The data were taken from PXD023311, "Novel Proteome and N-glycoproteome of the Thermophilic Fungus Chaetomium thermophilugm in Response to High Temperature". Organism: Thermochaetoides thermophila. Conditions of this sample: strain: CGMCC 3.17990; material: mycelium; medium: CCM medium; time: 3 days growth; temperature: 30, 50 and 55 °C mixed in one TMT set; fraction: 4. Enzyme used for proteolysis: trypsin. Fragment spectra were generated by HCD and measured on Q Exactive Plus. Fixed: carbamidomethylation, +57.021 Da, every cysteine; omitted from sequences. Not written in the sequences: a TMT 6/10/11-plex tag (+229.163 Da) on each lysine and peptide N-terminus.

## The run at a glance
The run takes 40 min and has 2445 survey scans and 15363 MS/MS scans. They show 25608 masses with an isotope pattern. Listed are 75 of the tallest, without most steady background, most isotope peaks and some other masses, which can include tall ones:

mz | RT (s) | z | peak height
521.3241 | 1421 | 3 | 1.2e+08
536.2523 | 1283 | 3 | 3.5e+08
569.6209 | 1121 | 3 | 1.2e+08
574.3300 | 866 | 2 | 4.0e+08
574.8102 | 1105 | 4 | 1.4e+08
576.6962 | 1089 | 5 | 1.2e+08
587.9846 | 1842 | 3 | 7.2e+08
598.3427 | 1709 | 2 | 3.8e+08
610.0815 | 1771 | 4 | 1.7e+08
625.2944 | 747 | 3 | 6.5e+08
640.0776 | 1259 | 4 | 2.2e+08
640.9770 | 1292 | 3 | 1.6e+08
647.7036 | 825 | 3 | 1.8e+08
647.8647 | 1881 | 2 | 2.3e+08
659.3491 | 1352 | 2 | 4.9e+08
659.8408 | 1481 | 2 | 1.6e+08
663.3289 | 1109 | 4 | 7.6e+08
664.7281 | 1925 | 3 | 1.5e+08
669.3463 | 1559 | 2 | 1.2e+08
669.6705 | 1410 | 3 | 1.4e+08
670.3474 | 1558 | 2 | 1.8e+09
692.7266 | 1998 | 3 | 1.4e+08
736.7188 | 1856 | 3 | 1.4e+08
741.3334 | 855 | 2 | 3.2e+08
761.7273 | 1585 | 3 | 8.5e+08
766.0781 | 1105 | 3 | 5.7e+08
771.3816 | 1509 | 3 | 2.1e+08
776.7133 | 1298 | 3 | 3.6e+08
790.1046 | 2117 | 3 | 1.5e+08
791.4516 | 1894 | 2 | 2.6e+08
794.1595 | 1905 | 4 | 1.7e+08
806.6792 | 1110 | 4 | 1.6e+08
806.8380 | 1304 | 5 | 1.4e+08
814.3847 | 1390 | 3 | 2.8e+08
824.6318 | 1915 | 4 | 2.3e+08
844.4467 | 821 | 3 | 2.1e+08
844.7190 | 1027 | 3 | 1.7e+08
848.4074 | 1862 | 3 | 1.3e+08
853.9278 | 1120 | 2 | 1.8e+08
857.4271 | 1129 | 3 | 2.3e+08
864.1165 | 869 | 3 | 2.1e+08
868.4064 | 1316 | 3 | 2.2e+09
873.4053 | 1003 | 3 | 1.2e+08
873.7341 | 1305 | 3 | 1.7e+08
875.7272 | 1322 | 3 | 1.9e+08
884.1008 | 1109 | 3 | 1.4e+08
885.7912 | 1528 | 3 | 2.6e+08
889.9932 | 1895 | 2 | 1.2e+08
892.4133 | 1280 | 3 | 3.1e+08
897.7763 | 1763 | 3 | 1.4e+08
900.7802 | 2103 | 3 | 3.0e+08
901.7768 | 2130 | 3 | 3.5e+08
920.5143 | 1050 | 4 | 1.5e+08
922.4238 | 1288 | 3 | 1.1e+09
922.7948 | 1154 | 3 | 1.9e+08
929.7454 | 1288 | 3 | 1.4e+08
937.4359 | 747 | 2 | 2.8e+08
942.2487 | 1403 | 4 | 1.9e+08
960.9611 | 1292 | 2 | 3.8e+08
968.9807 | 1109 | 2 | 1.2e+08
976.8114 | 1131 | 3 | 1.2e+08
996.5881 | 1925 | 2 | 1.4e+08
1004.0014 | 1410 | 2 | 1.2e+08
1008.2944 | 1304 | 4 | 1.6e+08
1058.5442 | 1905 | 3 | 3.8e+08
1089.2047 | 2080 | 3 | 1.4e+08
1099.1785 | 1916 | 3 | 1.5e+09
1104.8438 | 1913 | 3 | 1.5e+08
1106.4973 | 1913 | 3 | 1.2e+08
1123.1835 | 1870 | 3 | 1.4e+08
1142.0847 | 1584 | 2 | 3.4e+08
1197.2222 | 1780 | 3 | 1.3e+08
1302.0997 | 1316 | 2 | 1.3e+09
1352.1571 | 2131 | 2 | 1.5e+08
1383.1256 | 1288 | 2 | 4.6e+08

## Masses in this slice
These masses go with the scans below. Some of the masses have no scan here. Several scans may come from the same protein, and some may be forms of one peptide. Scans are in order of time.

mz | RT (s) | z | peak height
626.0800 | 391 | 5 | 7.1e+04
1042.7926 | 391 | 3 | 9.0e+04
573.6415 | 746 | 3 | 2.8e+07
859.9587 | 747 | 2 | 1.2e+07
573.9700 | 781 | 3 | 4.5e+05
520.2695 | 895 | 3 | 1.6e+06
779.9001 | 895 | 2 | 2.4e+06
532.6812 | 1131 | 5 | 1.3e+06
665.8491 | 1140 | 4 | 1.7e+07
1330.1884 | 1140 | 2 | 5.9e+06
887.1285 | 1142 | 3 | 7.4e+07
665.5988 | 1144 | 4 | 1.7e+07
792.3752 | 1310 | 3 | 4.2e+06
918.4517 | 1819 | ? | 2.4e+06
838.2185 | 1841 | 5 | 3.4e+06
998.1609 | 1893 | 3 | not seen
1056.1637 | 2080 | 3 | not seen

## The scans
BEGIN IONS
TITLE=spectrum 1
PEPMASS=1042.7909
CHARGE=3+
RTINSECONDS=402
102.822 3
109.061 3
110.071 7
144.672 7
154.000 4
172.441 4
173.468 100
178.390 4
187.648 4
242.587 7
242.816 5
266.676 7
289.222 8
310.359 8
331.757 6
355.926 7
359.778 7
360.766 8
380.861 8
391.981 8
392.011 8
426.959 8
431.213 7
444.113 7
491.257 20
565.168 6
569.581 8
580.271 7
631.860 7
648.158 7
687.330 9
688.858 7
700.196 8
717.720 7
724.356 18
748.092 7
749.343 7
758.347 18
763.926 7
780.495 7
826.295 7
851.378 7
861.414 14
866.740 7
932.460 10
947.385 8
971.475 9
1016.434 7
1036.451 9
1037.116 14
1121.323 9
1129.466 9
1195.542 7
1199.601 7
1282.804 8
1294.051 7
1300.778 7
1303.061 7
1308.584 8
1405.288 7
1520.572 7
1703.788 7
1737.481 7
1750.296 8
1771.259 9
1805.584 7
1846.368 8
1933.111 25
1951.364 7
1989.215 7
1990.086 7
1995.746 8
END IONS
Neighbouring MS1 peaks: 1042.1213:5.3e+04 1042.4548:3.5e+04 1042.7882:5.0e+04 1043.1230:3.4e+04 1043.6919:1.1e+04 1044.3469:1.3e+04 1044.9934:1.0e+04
Match: QNHDHASGTSHNADDNASNTNTN(+0.98)TNTR isolated at M+2
Estimated probability: 70%
Alternative assignments: QNHDHASGTSHNADDNASNTN(+0.98)TNTNTR isolated at M+2 (10%); QNHDHASGTSHNADDNASN(+0.98)TNTNTNTR isolated at M+2 (10%); none of these (10%)
Marked peaks for the leading candidate:
- 491.257: y4+
- 1308.584: y12+
- 724.356: b4+
- 861.414: b5+
- 431.213: b5++
- 932.460: b6+
- 758.347: b12++
- 851.378: b14++
- 580.271: b9-H2O++
- 749.343: b12-H2O++
- 110.071: immonium H

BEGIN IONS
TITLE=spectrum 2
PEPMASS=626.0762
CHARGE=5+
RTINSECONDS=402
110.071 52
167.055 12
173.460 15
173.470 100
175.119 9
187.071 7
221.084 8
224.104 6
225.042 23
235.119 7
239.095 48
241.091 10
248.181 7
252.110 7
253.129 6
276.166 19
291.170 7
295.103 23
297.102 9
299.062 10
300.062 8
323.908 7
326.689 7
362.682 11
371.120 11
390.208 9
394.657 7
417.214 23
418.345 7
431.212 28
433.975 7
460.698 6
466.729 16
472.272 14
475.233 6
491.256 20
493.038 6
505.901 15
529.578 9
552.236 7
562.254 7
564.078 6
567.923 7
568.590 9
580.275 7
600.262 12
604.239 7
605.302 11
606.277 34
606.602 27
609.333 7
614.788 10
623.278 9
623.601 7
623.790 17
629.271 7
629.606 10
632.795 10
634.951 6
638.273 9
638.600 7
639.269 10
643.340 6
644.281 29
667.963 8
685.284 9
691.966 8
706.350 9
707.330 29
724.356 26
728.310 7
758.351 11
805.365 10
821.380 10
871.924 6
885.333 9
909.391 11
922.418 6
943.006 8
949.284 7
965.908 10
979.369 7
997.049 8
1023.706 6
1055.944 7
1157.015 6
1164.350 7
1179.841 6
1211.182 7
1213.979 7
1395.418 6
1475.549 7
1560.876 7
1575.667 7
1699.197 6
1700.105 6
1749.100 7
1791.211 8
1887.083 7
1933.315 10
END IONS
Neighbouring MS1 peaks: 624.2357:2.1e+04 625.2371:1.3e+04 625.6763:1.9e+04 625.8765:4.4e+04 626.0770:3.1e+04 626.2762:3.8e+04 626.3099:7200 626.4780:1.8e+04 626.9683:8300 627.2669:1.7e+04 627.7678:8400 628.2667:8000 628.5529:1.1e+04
Match: QNHDHASGTSHNADDNASNTNTN(+0.98)TNTR isolated at M+2
Estimated probability: 60%
Alternative assignments: QNHDHASGTSHNADDNASNTN(+0.98)TNTNTR isolated at M+2 (25%)
Marked peaks for the leading candidate:
- 175.119: y1+
- 276.166: y2+
- 390.208: y3+
- 491.256: y4+
- 606.277: y5+
- 707.330: y6+
- 821.380: y7+
- 922.418: y8+
- 562.254: y10++
- 472.272: b2+
- 609.333: b3+
- 724.356: b4+
- 362.682: b4++
- 431.212: b5++
- 466.729: b6++
- 632.795: b10++
- 758.351: b12++
- 505.901: b12+++
- 529.578: b13+++
- 567.923: b14+++
- 965.908: b16++
- 644.281: b16+++
- 667.963: b17+++
- 706.350: b4-H2O+
- 580.275: b9-H2O++
- 623.790: b10-H2O++
- 110.071: immonium H

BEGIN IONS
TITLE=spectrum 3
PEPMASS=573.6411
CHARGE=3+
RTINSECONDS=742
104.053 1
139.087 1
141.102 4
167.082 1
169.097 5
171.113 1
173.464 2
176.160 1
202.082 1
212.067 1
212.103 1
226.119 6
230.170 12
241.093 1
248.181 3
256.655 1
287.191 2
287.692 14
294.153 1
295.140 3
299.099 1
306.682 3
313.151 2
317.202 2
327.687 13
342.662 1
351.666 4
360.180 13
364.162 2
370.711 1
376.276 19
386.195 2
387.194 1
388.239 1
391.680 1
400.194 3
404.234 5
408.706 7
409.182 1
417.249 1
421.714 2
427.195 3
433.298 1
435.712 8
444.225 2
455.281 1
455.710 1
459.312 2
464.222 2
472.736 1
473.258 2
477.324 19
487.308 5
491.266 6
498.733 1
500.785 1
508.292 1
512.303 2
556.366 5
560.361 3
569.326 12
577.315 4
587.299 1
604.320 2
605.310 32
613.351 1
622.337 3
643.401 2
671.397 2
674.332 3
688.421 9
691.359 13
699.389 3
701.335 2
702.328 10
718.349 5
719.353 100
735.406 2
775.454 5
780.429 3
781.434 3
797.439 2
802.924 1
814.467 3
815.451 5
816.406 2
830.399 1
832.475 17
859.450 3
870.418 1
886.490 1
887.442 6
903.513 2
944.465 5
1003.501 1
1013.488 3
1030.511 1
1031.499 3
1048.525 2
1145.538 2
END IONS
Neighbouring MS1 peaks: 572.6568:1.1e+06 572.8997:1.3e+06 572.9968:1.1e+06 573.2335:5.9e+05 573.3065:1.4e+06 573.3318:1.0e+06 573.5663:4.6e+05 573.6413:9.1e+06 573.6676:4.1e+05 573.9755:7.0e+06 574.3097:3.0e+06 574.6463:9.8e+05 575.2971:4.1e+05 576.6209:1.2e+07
Match: SSSNNPAGSNPTK
Estimated probability: 99%
Marked peaks:
- 376.276: y1+
- 477.324: y2+
- 287.692: y3++
- 688.421: y4+
- 775.454: y5+
- 832.475: y6+
- 903.513: y7+
- 500.785: y8++
- 317.202: b1+
- 404.234: b2+
- 491.266: b3+
- 605.310: b4+
- 719.353: b5+
- 816.406: b6+
- 887.442: b7+
- 944.465: b8+
- 1031.499: b9+
- 1145.538: b10+
- 459.312: y2-H2O+
- 556.366: y3-H2O+
- 671.397: y4-NH3+
- 814.467: y6-H2O+
- 815.451: y6-NH3+
- 886.490: y7-NH3+
- 473.258: b3-H2O+
- 587.299: b4-H2O+
- 702.328: b5-NH3+
- 870.418: b7-NH3+
- 1013.488: b9-H2O+
- 577.315: a4+
- 691.359: a5+
- 859.450: a7+
- 1003.501: a9+
- 141.102: PA-CO internal
- 169.097: PA internal
- 202.082: SN internal
- 212.103: NP internal
- 226.119: PAG internal
- 295.140: NPT-H2O internal
- 313.151: NPT internal
- 427.195: PAGSN internal
- 230.170: cleaved tag

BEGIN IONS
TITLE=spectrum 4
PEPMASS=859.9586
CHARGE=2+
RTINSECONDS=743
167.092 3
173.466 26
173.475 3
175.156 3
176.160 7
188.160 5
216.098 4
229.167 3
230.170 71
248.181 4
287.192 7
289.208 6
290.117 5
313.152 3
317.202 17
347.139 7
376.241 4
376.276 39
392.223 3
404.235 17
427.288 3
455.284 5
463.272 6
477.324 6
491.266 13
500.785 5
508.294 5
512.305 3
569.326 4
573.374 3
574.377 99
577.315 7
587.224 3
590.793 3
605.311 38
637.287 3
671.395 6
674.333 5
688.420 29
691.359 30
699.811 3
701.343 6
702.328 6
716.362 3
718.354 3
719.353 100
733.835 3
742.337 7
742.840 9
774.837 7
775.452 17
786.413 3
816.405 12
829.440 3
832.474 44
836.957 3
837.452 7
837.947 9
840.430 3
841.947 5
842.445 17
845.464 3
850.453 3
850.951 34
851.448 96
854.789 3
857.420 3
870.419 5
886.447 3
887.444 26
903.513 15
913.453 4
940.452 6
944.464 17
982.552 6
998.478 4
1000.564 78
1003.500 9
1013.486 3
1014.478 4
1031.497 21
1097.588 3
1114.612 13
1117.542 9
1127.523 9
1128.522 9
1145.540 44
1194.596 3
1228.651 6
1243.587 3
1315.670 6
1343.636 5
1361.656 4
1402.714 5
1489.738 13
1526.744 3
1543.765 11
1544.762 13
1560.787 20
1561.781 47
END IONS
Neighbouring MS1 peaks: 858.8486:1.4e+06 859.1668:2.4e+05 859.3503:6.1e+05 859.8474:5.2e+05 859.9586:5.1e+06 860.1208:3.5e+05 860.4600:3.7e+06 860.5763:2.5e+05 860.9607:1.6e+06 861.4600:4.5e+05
The same neutral mass as scan 3, at another charge and at about the same time. The peaks in common include scan 3's b10+, y1+, y2+, y4+, y5+, y6+, y7+ and y8++.
Match: SSSNNPAGSNPTK
Estimated probability: 99%
Marked peaks:
- 376.276: y1+
- 477.324: y2+
- 574.377: y3+
- 688.420: y4+
- 775.452: y5+
- 832.474: y6+
- 903.513: y7+
- 1000.564: y8+
- 500.785: y8++
- 1114.612: y9+
- 1228.651: y10+
- 1402.714: y12+
- 317.202: b1+
- 404.235: b2+
- 491.266: b3+
- 605.311: b4+
- 719.353: b5+
- 816.405: b6+
- 887.444: b7+
- 944.464: b8+
- 1031.497: b9+
- 1145.540: b10+
- 1343.636: b12+
- 671.395: y4-NH3+
- 982.552: y8-H2O+
- 1097.588: y9-NH3+
- 701.343: b5-H2O+
- 702.328: b5-NH3+
- 870.419: b7-NH3+
- 1013.486: b9-H2O+
- 1014.478: b9-NH3+
- 1127.523: b10-H2O+
- 1128.522: b10-NH3+
- 289.208: a1+
- 376.241: a2+
- 463.272: a3+
- 577.315: a4+
- 691.359: a5+
- 1003.500: a9+
- 1117.542: a10+
- 850.951: precursor-H2O++
- 851.448: precursor-NH3++
- 216.098: AGS internal
- 313.152: NPT internal
- 230.170: cleaved tag

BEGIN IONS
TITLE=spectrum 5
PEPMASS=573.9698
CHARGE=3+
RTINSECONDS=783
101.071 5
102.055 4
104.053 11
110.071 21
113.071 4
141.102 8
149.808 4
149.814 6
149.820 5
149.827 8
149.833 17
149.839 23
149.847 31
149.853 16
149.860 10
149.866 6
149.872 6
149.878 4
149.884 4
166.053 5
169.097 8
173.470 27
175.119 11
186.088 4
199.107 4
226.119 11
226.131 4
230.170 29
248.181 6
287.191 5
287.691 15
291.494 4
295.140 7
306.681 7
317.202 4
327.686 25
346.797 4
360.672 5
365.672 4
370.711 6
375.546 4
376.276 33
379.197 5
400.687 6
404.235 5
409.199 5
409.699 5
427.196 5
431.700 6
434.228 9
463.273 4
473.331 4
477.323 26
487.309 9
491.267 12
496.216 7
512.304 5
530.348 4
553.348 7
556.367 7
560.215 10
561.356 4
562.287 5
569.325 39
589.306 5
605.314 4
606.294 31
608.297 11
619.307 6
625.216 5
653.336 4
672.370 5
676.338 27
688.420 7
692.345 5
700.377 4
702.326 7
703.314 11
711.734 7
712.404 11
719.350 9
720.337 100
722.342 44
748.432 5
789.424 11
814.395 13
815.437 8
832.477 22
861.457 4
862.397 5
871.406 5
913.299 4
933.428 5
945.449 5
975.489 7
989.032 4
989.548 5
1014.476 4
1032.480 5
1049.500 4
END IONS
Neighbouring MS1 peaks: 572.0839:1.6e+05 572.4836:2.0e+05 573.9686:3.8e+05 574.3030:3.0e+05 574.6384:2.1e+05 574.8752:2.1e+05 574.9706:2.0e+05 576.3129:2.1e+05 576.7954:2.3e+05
Compared with scan 4, this peptide measures about 0.98 Da heavier. Shared peaks include scan 4's b1+, b2+, b3+, y1+, y2+, y4+ and y6+. Shifted by that mass: that scan's b4+ to 606.294, b5+ to 720.337, b8+ to 945.449, b9+ to 1032.480.
Match: SSSN(+0.98)NPAGSNPTK
Estimated probability: 80%
Alternative assignments: SSSNN(+0.98)PAGSNPTK (20%)
The site of the modification is ambiguous.
Marked peaks for the leading candidate:
- 376.276: y1+
- 477.323: y2+
- 287.691: y3++
- 688.420: y4+
- 832.477: y6+
- 317.202: b1+
- 404.235: b2+
- 491.267: b3+
- 606.294: b4+
- 720.337: b5+
- 945.449: b8+
- 1032.480: b9+
- 556.367: y3-H2O+
- 702.326: b5-H2O+
- 703.314: b5-NH3+
- 871.406: b7-NH3+
- 1014.476: b9-H2O+
- 463.273: a3+
- 692.345: a5+
- 226.119: PAG internal
- 427.196: PAGSN internal
- 230.170: cleaved tag

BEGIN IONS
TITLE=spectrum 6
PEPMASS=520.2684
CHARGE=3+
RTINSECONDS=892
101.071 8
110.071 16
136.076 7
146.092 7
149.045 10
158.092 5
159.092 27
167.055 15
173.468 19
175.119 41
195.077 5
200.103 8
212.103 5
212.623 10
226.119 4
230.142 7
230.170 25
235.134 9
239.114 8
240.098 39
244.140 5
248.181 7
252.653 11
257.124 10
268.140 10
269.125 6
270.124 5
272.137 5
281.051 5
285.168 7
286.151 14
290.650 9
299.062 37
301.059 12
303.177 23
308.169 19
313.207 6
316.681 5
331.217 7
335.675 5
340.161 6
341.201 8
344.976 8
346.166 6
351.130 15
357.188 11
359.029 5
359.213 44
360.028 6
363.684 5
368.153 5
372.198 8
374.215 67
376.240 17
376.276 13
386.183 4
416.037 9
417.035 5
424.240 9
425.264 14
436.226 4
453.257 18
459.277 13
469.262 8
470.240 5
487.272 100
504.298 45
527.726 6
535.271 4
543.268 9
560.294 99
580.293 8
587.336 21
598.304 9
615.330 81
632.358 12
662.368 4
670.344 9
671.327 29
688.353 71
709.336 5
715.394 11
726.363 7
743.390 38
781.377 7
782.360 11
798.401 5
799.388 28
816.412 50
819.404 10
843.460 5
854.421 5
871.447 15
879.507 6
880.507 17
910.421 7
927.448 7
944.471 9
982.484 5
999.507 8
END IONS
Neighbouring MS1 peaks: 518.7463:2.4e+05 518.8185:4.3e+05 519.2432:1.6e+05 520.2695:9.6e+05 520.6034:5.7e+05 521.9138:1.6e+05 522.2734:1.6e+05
Match: EQQQQQWAQR
Estimated probability: 99%
Marked peaks:
- 175.119: y1+
- 303.177: y2+
- 374.215: y3+
- 560.294: y4+
- 688.353: y5+
- 816.412: y6+
- 944.471: y7+
- 359.213: b1+
- 487.272: b2+
- 615.330: b3+
- 743.390: b4+
- 871.447: b5+
- 999.507: b6+
- 158.092: y1-NH3+
- 285.168: y2-H2O+
- 286.151: y2-NH3+
- 357.188: y3-NH3+
- 543.268: y4-NH3+
- 272.137: y4-NH3++
- 671.327: y5-NH3+
- 799.388: y6-NH3+
- 927.448: y7-NH3+
- 469.262: b2-H2O+
- 470.240: b2-NH3+
- 598.304: b3-NH3+
- 726.363: b4-NH3+
- 854.421: b5-NH3+
- 982.484: b6-NH3+
- 331.217: a1+
- 459.277: a2+
- 587.336: a3+
- 715.394: a4+
- 200.103: AQ internal
- 257.124: QQ internal
- 386.183: QWA internal
- 101.071: immonium Q
- 159.092: immonium W
- 230.170: cleaved tag

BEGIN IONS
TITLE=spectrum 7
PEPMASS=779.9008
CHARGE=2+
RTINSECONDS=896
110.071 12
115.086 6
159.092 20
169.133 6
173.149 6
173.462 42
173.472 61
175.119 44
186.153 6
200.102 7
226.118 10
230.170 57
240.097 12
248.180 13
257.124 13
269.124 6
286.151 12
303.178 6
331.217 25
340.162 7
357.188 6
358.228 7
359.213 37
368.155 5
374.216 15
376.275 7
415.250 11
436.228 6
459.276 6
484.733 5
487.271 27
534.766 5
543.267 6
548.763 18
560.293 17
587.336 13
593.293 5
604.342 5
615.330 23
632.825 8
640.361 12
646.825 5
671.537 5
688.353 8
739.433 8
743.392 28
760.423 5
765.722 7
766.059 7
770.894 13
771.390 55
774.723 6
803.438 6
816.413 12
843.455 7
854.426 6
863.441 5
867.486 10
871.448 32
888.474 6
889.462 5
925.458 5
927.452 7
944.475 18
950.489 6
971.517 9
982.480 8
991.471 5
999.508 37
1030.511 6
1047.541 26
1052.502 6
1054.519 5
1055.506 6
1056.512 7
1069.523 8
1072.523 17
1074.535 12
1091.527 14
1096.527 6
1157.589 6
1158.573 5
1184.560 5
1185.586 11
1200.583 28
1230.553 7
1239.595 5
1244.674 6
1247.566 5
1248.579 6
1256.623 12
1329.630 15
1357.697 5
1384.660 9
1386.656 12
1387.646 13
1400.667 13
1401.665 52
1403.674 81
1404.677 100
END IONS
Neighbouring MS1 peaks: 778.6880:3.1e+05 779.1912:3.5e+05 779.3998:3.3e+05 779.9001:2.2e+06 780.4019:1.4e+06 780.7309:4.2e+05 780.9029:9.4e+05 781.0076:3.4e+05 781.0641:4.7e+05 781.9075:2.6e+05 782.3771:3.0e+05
The same neutral mass as scan 6, in a different charge state and at about the same time. Shared peaks include scan 6's b6+, y1+, y2+, y3+, y4+, y5+, y6+ and y7+.
Match: EQQQQQWAQR
Estimated probability: 99%
Marked peaks:
- 175.119: y1+
- 303.178: y2+
- 374.216: y3+
- 560.293: y4+
- 688.353: y5+
- 816.413: y6+
- 944.475: y7+
- 1072.523: y8+
- 1200.583: y9+
- 359.213: b1+
- 487.271: b2+
- 615.330: b3+
- 743.392: b4+
- 871.448: b5+
- 999.508: b6+
- 1185.586: b7+
- 1256.623: b8+
- 286.151: y2-NH3+
- 357.188: y3-NH3+
- 543.267: y4-NH3+
- 927.452: y7-NH3+
- 1055.506: y8-NH3+
- 854.426: b5-NH3+
- 982.480: b6-NH3+
- 1239.595: b8-NH3+
- 331.217: a1+
- 459.276: a2+
- 587.336: a3+
- 843.455: a5+
- 971.517: a6+
- 1157.589: a7+
- 770.894: precursor-H2O++
- 771.390: precursor-NH3++
- 159.092: immonium W
- 230.170: cleaved tag
- 1056.512: y8-NH3+ 13C

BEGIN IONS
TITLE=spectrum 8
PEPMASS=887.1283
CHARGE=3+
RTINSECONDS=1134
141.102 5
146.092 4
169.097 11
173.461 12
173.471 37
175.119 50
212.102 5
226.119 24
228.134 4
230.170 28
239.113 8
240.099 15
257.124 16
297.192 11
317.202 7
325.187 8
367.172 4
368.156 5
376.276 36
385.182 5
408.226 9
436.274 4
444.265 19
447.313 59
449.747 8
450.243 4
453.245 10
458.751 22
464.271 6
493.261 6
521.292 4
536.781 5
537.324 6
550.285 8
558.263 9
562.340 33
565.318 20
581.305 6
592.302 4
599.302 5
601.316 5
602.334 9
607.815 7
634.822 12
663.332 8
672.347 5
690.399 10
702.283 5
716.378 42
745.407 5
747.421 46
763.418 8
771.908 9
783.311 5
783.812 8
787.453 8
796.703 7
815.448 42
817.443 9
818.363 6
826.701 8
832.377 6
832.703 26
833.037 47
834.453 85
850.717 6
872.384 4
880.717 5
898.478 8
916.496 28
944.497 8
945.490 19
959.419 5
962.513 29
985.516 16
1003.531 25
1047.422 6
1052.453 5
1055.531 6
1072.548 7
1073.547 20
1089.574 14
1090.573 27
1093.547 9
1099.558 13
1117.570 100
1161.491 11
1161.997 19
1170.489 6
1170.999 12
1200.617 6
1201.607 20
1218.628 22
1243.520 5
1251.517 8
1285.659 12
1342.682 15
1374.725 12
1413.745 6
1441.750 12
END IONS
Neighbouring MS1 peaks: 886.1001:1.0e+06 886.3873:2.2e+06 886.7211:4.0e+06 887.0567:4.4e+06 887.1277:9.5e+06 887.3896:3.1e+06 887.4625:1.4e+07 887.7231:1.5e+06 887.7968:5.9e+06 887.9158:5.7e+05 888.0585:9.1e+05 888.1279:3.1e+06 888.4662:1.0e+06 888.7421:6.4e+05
Match: VN(+0.98)GTNVTSNPAGVQQQSGQDAK
Estimated probability: 98%
Marked peaks:
- 376.276: y1+
- 447.313: y2+
- 562.340: y3+
- 690.399: y4+
- 747.421: y5+
- 834.453: y6+
- 962.513: y7+
- 1090.573: y8+
- 1218.628: y9+
- 1374.725: y11+
- 771.908: y13++
- 444.265: b2+
- 602.334: b4+
- 716.378: b5+
- 815.448: b6+
- 916.496: b7+
- 1003.531: b8+
- 1117.570: b9+
- 1285.659: b11+
- 1342.682: b12+
- 1441.750: b13+
- 944.497: y7-H2O+
- 945.490: y7-NH3+
- 1073.547: y8-NH3+
- 536.781: y8-H2O++
- 1200.617: y9-H2O+
- 1201.607: y9-NH3+
- 898.478: b7-H2O+
- 985.516: b8-H2O+
- 1099.558: b9-H2O+
- 787.453: a6+
- 1089.574: a9+
- 141.102: PA-CO internal
- 169.097: PA internal
- 212.102: NP internal
- 226.119: PAG internal
- 228.134: VQ internal
- 257.124: QQ internal
- 325.187: PAGV internal
- 385.182: QQQ internal
- 453.245: PAGVQ internal
- 581.305: PAGVQQ internal
- 230.170: cleaved tag

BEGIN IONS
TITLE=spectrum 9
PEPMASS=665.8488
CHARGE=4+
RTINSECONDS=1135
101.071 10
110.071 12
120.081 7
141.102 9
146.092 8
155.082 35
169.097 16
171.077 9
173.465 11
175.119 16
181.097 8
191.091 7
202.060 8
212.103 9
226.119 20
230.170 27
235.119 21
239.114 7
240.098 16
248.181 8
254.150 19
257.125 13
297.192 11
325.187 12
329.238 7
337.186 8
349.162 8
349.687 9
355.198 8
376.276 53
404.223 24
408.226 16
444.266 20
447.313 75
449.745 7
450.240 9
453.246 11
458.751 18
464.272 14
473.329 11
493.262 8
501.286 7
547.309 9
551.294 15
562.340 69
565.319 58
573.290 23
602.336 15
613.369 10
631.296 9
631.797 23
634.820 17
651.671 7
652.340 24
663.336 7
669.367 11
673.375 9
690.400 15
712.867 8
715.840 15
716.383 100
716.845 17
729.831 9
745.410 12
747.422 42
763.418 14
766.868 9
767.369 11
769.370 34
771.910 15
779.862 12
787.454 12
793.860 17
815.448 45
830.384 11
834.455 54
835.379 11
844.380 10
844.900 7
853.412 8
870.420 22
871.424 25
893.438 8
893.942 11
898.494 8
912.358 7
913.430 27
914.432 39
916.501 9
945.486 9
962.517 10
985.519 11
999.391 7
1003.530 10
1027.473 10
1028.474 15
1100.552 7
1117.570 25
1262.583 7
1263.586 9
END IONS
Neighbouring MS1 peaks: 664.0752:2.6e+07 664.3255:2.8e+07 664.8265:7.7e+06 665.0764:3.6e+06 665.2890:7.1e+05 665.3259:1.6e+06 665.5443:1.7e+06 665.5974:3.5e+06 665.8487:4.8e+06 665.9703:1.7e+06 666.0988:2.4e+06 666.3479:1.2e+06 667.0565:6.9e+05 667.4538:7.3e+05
Match: VN(+0.98)GTNVTSNPAGVQQQSGQDAK isolated at M+1
Estimated probability: 90%
Marked peaks:
- 376.276: y1+
- 447.313: y2+
- 562.340: y3+
- 690.400: y4+
- 747.422: y5+
- 834.455: y6+
- 962.517: y7+
- 771.910: y13++
- 329.238: b1+
- 444.266: b2+
- 501.286: b3+
- 602.336: b4+
- 716.383: b5+
- 815.448: b6+
- 916.501: b7+
- 1003.530: b8+
- 1117.570: b9+
- 673.375: y4-NH3+
- 337.186: y4-NH3++
- 945.486: y7-NH3+
- 898.494: b7-H2O+
- 985.519: b8-H2O+
- 1100.552: b9-NH3+
- 787.454: a6+
- 226.119: PAG internal
- 325.187: PAGV internal
- 453.246: PAGVQ internal
- 101.071: immonium Q
- 230.170: cleaved tag

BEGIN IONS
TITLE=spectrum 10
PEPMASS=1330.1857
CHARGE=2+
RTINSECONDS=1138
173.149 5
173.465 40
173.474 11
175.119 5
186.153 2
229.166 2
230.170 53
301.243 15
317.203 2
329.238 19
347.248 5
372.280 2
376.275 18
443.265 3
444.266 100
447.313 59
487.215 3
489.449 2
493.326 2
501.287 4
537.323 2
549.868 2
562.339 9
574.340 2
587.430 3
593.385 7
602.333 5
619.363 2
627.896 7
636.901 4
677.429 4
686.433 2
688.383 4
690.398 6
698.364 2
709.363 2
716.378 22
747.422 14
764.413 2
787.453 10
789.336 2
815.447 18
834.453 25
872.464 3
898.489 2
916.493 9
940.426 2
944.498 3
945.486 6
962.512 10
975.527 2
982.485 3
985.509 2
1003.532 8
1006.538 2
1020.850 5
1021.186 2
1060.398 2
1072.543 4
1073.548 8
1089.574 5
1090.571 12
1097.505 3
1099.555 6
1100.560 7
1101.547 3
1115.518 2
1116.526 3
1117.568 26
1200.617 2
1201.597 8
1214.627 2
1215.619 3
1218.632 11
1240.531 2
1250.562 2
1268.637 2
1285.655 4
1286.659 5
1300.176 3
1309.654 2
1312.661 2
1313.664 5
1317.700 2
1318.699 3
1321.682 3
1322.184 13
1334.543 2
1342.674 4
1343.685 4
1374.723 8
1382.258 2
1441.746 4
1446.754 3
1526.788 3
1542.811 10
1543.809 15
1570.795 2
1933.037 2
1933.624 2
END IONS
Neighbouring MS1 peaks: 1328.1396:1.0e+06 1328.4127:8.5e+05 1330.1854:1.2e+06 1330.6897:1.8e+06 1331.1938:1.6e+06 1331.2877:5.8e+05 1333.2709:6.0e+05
Same neutral mass as scan 8, in a different charge state and at about the same time. Shared peaks include that scan's y3+, y4+, y5+, y6+, y7+, y8+, y9+ and y11+.
Match: VN(+0.98)GTNVTSNPAGVQQQSGQDAK
Estimated probability: 99%
Marked peaks:
- 376.275: y1+
- 447.313: y2+
- 562.339: y3+
- 690.398: y4+
- 747.422: y5+
- 834.453: y6+
- 962.512: y7+
- 1090.571: y8+
- 1218.632: y9+
- 1317.700: y10+
- 1374.723: y11+
- 1542.811: y13+
- 329.238: b1+
- 444.266: b2+
- 501.287: b3+
- 602.333: b4+
- 716.378: b5+
- 815.447: b6+
- 916.493: b7+
- 1003.532: b8+
- 1117.568: b9+
- 1214.627: b10+
- 1285.655: b11+
- 1342.674: b12+
- 1441.746: b13+
- 944.498: y7-H2O+
- 945.486: y7-NH3+
- 1073.548: y8-NH3+
- 1200.617: y9-H2O+
- 1201.597: y9-NH3+
- 698.364: b5-H2O+
- 898.489: b7-H2O+
- 985.509: b8-H2O+
- 1099.555: b9-H2O+
- 1268.637: b11-NH3+
- 301.243: a1+
- 574.340: a4+
- 688.383: a5+
- 787.453: a6+
- 975.527: a8+
- 1089.574: a9+
- 1321.682: precursor-NH3++
- 230.170: cleaved tag
- 1100.560: b9-H2O+ 13C
- 1286.659: b11+ 13C
- 1318.699: y10+ 13C
- 1343.685: b12+ 13C
- 1543.809: y13+ 13C

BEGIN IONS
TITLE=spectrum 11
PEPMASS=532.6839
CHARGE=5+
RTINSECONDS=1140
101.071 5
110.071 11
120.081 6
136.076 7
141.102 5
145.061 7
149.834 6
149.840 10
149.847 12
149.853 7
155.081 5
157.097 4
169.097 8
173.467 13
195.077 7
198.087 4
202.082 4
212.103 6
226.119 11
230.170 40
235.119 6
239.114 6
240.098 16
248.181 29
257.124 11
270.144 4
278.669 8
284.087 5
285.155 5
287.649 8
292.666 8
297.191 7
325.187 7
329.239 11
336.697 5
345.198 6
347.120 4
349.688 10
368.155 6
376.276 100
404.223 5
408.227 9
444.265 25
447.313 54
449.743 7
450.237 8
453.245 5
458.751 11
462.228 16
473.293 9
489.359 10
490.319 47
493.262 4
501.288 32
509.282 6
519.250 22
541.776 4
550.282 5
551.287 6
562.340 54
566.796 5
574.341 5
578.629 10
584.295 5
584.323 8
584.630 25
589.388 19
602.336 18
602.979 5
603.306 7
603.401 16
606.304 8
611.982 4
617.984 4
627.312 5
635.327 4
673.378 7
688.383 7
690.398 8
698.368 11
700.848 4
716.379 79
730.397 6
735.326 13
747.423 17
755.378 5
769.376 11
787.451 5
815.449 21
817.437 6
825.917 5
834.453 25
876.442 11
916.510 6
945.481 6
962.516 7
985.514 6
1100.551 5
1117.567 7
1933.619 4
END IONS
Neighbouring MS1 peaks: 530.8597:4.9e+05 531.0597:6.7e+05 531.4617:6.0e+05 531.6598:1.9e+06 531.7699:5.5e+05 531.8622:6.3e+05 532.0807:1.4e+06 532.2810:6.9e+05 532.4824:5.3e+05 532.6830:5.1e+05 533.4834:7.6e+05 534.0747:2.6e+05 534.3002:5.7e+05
Same neutral mass as scan 8, at another charge and at about the same time. Recurring here: that scan's b9+, y1+, y2+, y3+, y4+, y5+, y6+ and y7+.
Match: VN(+0.98)GTNVTSNPAGVQQQSGQDAK
Estimated probability: 99%
Marked peaks:
- 376.276: y1+
- 447.313: y2+
- 562.340: y3+
- 690.398: y4+
- 747.423: y5+
- 834.453: y6+
- 962.516: y7+
- 329.239: b1+
- 444.265: b2+
- 501.288: b3+
- 602.336: b4+
- 716.379: b5+
- 815.449: b6+
- 1117.567: b9+
- 673.378: y4-NH3+
- 336.697: y4-H2O++
- 730.397: y5-NH3+
- 945.481: y7-NH3+
- 584.323: b4-H2O+
- 698.368: b5-H2O+
- 985.514: b8-H2O+
- 1100.551: b9-NH3+
- 473.293: a3+
- 574.341: a4+
- 688.383: a5+
- 787.451: a6+
- 141.102: PA-CO internal
- 145.061: SG internal
- 157.097: GV internal
- 169.097: PA internal
- 202.082: SN internal
- 212.103: NP internal
- 226.119: PAG internal
- 257.124: QQ internal
- 285.155: GVQ internal
- 325.187: PAGV internal
- 453.245: PAGVQ internal
- 101.071: immonium Q
- 230.170: cleaved tag

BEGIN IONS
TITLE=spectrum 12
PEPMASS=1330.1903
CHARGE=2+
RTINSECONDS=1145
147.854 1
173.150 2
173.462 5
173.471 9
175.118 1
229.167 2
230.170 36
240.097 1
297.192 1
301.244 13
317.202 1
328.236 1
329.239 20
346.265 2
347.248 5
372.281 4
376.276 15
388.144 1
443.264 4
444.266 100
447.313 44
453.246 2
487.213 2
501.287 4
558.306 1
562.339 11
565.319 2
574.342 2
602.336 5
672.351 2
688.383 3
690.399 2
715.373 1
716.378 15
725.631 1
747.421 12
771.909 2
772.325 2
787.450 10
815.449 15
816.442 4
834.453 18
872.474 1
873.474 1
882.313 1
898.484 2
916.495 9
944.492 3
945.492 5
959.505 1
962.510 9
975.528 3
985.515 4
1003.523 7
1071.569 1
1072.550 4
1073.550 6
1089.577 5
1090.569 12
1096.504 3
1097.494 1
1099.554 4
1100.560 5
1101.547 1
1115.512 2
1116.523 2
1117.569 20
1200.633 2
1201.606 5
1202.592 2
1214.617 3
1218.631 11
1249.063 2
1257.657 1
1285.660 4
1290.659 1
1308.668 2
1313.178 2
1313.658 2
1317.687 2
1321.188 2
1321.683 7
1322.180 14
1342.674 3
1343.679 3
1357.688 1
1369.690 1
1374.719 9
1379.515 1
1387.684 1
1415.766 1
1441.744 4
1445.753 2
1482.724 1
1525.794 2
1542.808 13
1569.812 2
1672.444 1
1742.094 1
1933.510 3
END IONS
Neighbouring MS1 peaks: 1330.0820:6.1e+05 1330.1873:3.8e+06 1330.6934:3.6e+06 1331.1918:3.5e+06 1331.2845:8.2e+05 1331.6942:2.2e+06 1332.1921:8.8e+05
The same neutral mass as scan 8, at another charge and at about the same time. The peaks in common include that scan's y4+, y5+, y6+, y7+, y8+, y9+, y11+ and y13++.
Match: VN(+0.98)GTNVTSNPAGVQQQSGQDAK
Estimated probability: 99%
Marked peaks:
- 376.276: y1+
- 447.313: y2+
- 562.339: y3+
- 690.399: y4+
- 747.421: y5+
- 834.453: y6+
- 962.510: y7+
- 1090.569: y8+
- 1218.631: y9+
- 1317.687: y10+
- 1374.719: y11+
- 1445.753: y12+
- 1542.808: y13+
- 771.909: y13++
- 329.239: b1+
- 444.266: b2+
- 501.287: b3+
- 602.336: b4+
- 716.378: b5+
- 815.449: b6+
- 916.495: b7+
- 1003.523: b8+
- 1117.569: b9+
- 1214.617: b10+
- 1285.660: b11+
- 1342.674: b12+
- 1441.744: b13+
- 1569.812: b14+
- 816.442: y6-H2O+
- 944.492: y7-H2O+
- 945.492: y7-NH3+
- 1072.550: y8-H2O+
- 1073.550: y8-NH3+
- 1201.606: y9-NH3+
- 1357.688: y11-NH3+
- 1525.794: y13-NH3+
- 898.484: b7-H2O+
- 985.515: b8-H2O+
- 1099.554: b9-H2O+
- 301.244: a1+
- 574.342: a4+
- 688.383: a5+
- 787.450: a6+
- 975.528: a8+
- 1089.577: a9+
- 1257.657: a11+
- 1321.188: precursor-H2O++
- 1321.683: precursor-NH3++
- 388.144: N(+0.98)GTN internal
- 453.246: PAGVQ internal
- 230.170: cleaved tag
- 1100.560: b9-H2O+ 13C
- 1322.180: precursor-NH3++ 13C
- 1343.679: b12+ 13C

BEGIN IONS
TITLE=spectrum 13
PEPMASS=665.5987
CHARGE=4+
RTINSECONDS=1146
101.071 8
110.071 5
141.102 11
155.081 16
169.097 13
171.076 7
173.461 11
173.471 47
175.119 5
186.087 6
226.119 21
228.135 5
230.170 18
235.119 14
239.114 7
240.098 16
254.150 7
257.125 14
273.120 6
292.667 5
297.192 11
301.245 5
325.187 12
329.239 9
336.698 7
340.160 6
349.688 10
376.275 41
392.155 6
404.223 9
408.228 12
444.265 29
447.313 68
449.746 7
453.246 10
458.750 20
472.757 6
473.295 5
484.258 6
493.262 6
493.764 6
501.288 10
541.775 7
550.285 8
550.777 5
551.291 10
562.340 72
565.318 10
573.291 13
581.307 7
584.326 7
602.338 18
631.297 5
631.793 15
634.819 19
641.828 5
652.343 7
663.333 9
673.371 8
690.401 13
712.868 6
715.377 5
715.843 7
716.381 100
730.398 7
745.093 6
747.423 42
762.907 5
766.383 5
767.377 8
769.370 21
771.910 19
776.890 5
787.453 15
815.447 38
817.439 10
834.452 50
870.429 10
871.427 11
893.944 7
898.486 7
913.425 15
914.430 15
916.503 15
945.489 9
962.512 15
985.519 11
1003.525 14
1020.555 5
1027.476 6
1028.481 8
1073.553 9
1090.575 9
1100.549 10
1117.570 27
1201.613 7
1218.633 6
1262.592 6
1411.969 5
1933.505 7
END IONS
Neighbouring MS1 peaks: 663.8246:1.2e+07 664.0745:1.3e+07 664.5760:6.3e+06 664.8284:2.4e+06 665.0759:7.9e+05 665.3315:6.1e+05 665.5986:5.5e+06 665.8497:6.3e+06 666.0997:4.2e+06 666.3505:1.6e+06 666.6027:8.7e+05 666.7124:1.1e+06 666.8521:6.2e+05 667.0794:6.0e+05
The same neutral mass as scan 12, in a different charge state and at about the same time. Recurring here: that scan's y3+, y4+, y5+, y6+, y7+, y8+, y9+ and y13++.
Match: VN(+0.98)GTNVTSNPAGVQQQSGQDAK
Estimated probability: 99%
Marked peaks:
- 376.275: y1+
- 447.313: y2+
- 562.340: y3+
- 690.401: y4+
- 747.423: y5+
- 834.452: y6+
- 962.512: y7+
- 1090.575: y8+
- 1218.633: y9+
- 771.910: y13++
- 329.239: b1+
- 444.265: b2+
- 501.288: b3+
- 602.338: b4+
- 716.381: b5+
- 815.447: b6+
- 916.503: b7+
- 1003.525: b8+
- 1117.570: b9+
- 673.371: y4-NH3+
- 336.698: y4-H2O++
- 730.398: y5-NH3+
- 945.489: y7-NH3+
- 472.757: y7-H2O++
- 1073.553: y8-NH3+
- 1201.613: y9-NH3+
- 762.907: y13-H2O++
- 484.258: b3-NH3+
- 584.326: b4-H2O+
- 898.486: b7-H2O+
- 985.519: b8-H2O+
- 1100.549: b9-NH3+
- 301.245: a1+
- 473.295: a3+
- 787.453: a6+
- 141.102: PA-CO internal
- 169.097: PA internal
- 186.087: GQ internal
- 226.119: PAG internal
- 228.135: VQ internal
- 257.125: QQ internal
- 273.120: GTN internal
- 325.187: PAGV internal
- 340.160: NPAG internal
- 453.246: PAGVQ internal
- 581.307: PAGVQQ internal
- 101.071: immonium Q
- 230.170: cleaved tag

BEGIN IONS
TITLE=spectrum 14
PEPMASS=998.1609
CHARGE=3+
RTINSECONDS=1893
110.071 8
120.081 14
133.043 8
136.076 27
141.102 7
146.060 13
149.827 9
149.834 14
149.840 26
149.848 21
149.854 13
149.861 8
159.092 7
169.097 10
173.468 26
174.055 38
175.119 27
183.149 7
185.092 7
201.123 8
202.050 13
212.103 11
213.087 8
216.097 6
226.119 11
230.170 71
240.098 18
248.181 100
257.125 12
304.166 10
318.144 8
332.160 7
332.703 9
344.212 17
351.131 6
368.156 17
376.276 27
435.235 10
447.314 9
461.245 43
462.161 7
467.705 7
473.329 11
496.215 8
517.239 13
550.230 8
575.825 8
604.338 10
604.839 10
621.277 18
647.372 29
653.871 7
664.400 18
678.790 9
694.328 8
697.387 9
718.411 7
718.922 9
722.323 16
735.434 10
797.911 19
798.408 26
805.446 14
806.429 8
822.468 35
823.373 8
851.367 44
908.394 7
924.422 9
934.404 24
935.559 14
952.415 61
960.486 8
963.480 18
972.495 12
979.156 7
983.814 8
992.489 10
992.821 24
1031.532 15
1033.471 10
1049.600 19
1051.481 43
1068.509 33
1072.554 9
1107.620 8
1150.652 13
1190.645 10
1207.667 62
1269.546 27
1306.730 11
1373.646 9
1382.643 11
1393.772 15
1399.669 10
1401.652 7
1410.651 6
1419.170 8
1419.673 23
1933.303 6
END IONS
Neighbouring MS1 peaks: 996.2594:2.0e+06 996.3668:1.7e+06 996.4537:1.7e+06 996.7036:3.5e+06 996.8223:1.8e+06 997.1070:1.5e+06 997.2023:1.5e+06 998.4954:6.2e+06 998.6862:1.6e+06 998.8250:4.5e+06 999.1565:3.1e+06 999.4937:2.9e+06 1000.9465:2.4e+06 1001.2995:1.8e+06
Match: none found

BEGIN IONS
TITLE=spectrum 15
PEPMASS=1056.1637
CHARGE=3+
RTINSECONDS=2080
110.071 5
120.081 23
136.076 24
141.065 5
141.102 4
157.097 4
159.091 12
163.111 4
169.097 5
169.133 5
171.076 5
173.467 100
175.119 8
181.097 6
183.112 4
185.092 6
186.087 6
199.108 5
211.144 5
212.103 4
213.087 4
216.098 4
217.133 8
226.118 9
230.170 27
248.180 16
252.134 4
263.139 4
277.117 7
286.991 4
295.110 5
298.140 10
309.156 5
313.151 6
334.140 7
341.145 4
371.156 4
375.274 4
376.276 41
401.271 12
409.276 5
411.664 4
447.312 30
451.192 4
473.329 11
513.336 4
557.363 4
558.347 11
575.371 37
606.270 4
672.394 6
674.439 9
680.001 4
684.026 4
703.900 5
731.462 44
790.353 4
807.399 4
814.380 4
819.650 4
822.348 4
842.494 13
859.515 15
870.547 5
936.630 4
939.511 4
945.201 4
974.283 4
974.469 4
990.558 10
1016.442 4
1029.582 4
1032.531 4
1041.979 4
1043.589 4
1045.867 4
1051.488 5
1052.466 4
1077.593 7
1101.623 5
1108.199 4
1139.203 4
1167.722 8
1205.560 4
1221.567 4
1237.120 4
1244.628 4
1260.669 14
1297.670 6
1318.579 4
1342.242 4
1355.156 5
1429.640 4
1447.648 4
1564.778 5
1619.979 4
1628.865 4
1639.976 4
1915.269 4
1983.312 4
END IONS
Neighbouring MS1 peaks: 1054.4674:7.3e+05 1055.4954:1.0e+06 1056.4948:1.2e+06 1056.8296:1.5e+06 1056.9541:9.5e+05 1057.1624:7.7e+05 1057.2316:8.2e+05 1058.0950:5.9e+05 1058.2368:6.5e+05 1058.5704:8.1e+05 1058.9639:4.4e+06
Match: none found

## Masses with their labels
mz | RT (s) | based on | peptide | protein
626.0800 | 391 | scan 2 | QNHDHASGTSHNADDNASNTNTN(+0.98)TNTR isolated at M+2 (uncertain) | Putative specific RNA polymerase II transcription factor (G0SA66)
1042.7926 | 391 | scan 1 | QNHDHASGTSHNADDNASNTNTN(+0.98)TNTR isolated at M+2 (uncertain) | Putative specific RNA polymerase II transcription factor (G0SA66)
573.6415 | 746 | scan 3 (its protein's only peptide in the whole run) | SSSNNPAGSNPTK | Uncharacterized protein (G0SHL3) (rests on one peptide)
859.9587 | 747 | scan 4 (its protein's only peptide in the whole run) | SSSNNPAGSNPTK | Uncharacterized protein (G0SHL3) (rests on one peptide)
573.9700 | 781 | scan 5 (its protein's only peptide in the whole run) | SSSN(+0.98)NPAGSNPTK (site uncertain) | Uncharacterized protein (G0SHL3) (rests on one peptide)
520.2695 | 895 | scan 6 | EQQQQQWAQR | Cation-transporting ATPase-like protein (G0S4Z4)
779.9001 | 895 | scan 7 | EQQQQQWAQR | Cation-transporting ATPase-like protein (G0S4Z4)
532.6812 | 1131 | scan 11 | VN(+0.98)GTNVTSNPAGVQQQSGQDAK | Cation-transporting ATPase-like protein (G0S4Z4)
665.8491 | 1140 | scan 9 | VN(+0.98)GTNVTSNPAGVQQQSGQDAK isolated at M+1 | Cation-transporting ATPase-like protein (G0S4Z4)
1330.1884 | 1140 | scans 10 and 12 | VN(+0.98)GTNVTSNPAGVQQQSGQDAK | Cation-transporting ATPase-like protein (G0S4Z4)
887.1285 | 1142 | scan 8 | VN(+0.98)GTNVTSNPAGVQQQSGQDAK | Cation-transporting ATPase-like protein (G0S4Z4)
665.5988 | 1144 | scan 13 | VN(+0.98)GTNVTSNPAGVQQQSGQDAK | Cation-transporting ATPase-like protein (G0S4Z4)
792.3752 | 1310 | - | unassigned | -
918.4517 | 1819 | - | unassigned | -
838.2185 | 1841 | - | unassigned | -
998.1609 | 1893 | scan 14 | unassigned | -
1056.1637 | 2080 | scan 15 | unassigned | -

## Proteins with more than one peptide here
- Scans 6, 7, 8, 9, 10, 11, 12 and 13: 2 peptides of Cation-transporting ATPase-like protein (CTHT_0032200, G0S4Z4, Chaetomium thermophilum). These scans cover residues 955-976 and 1318-1327 of its 1328 residues.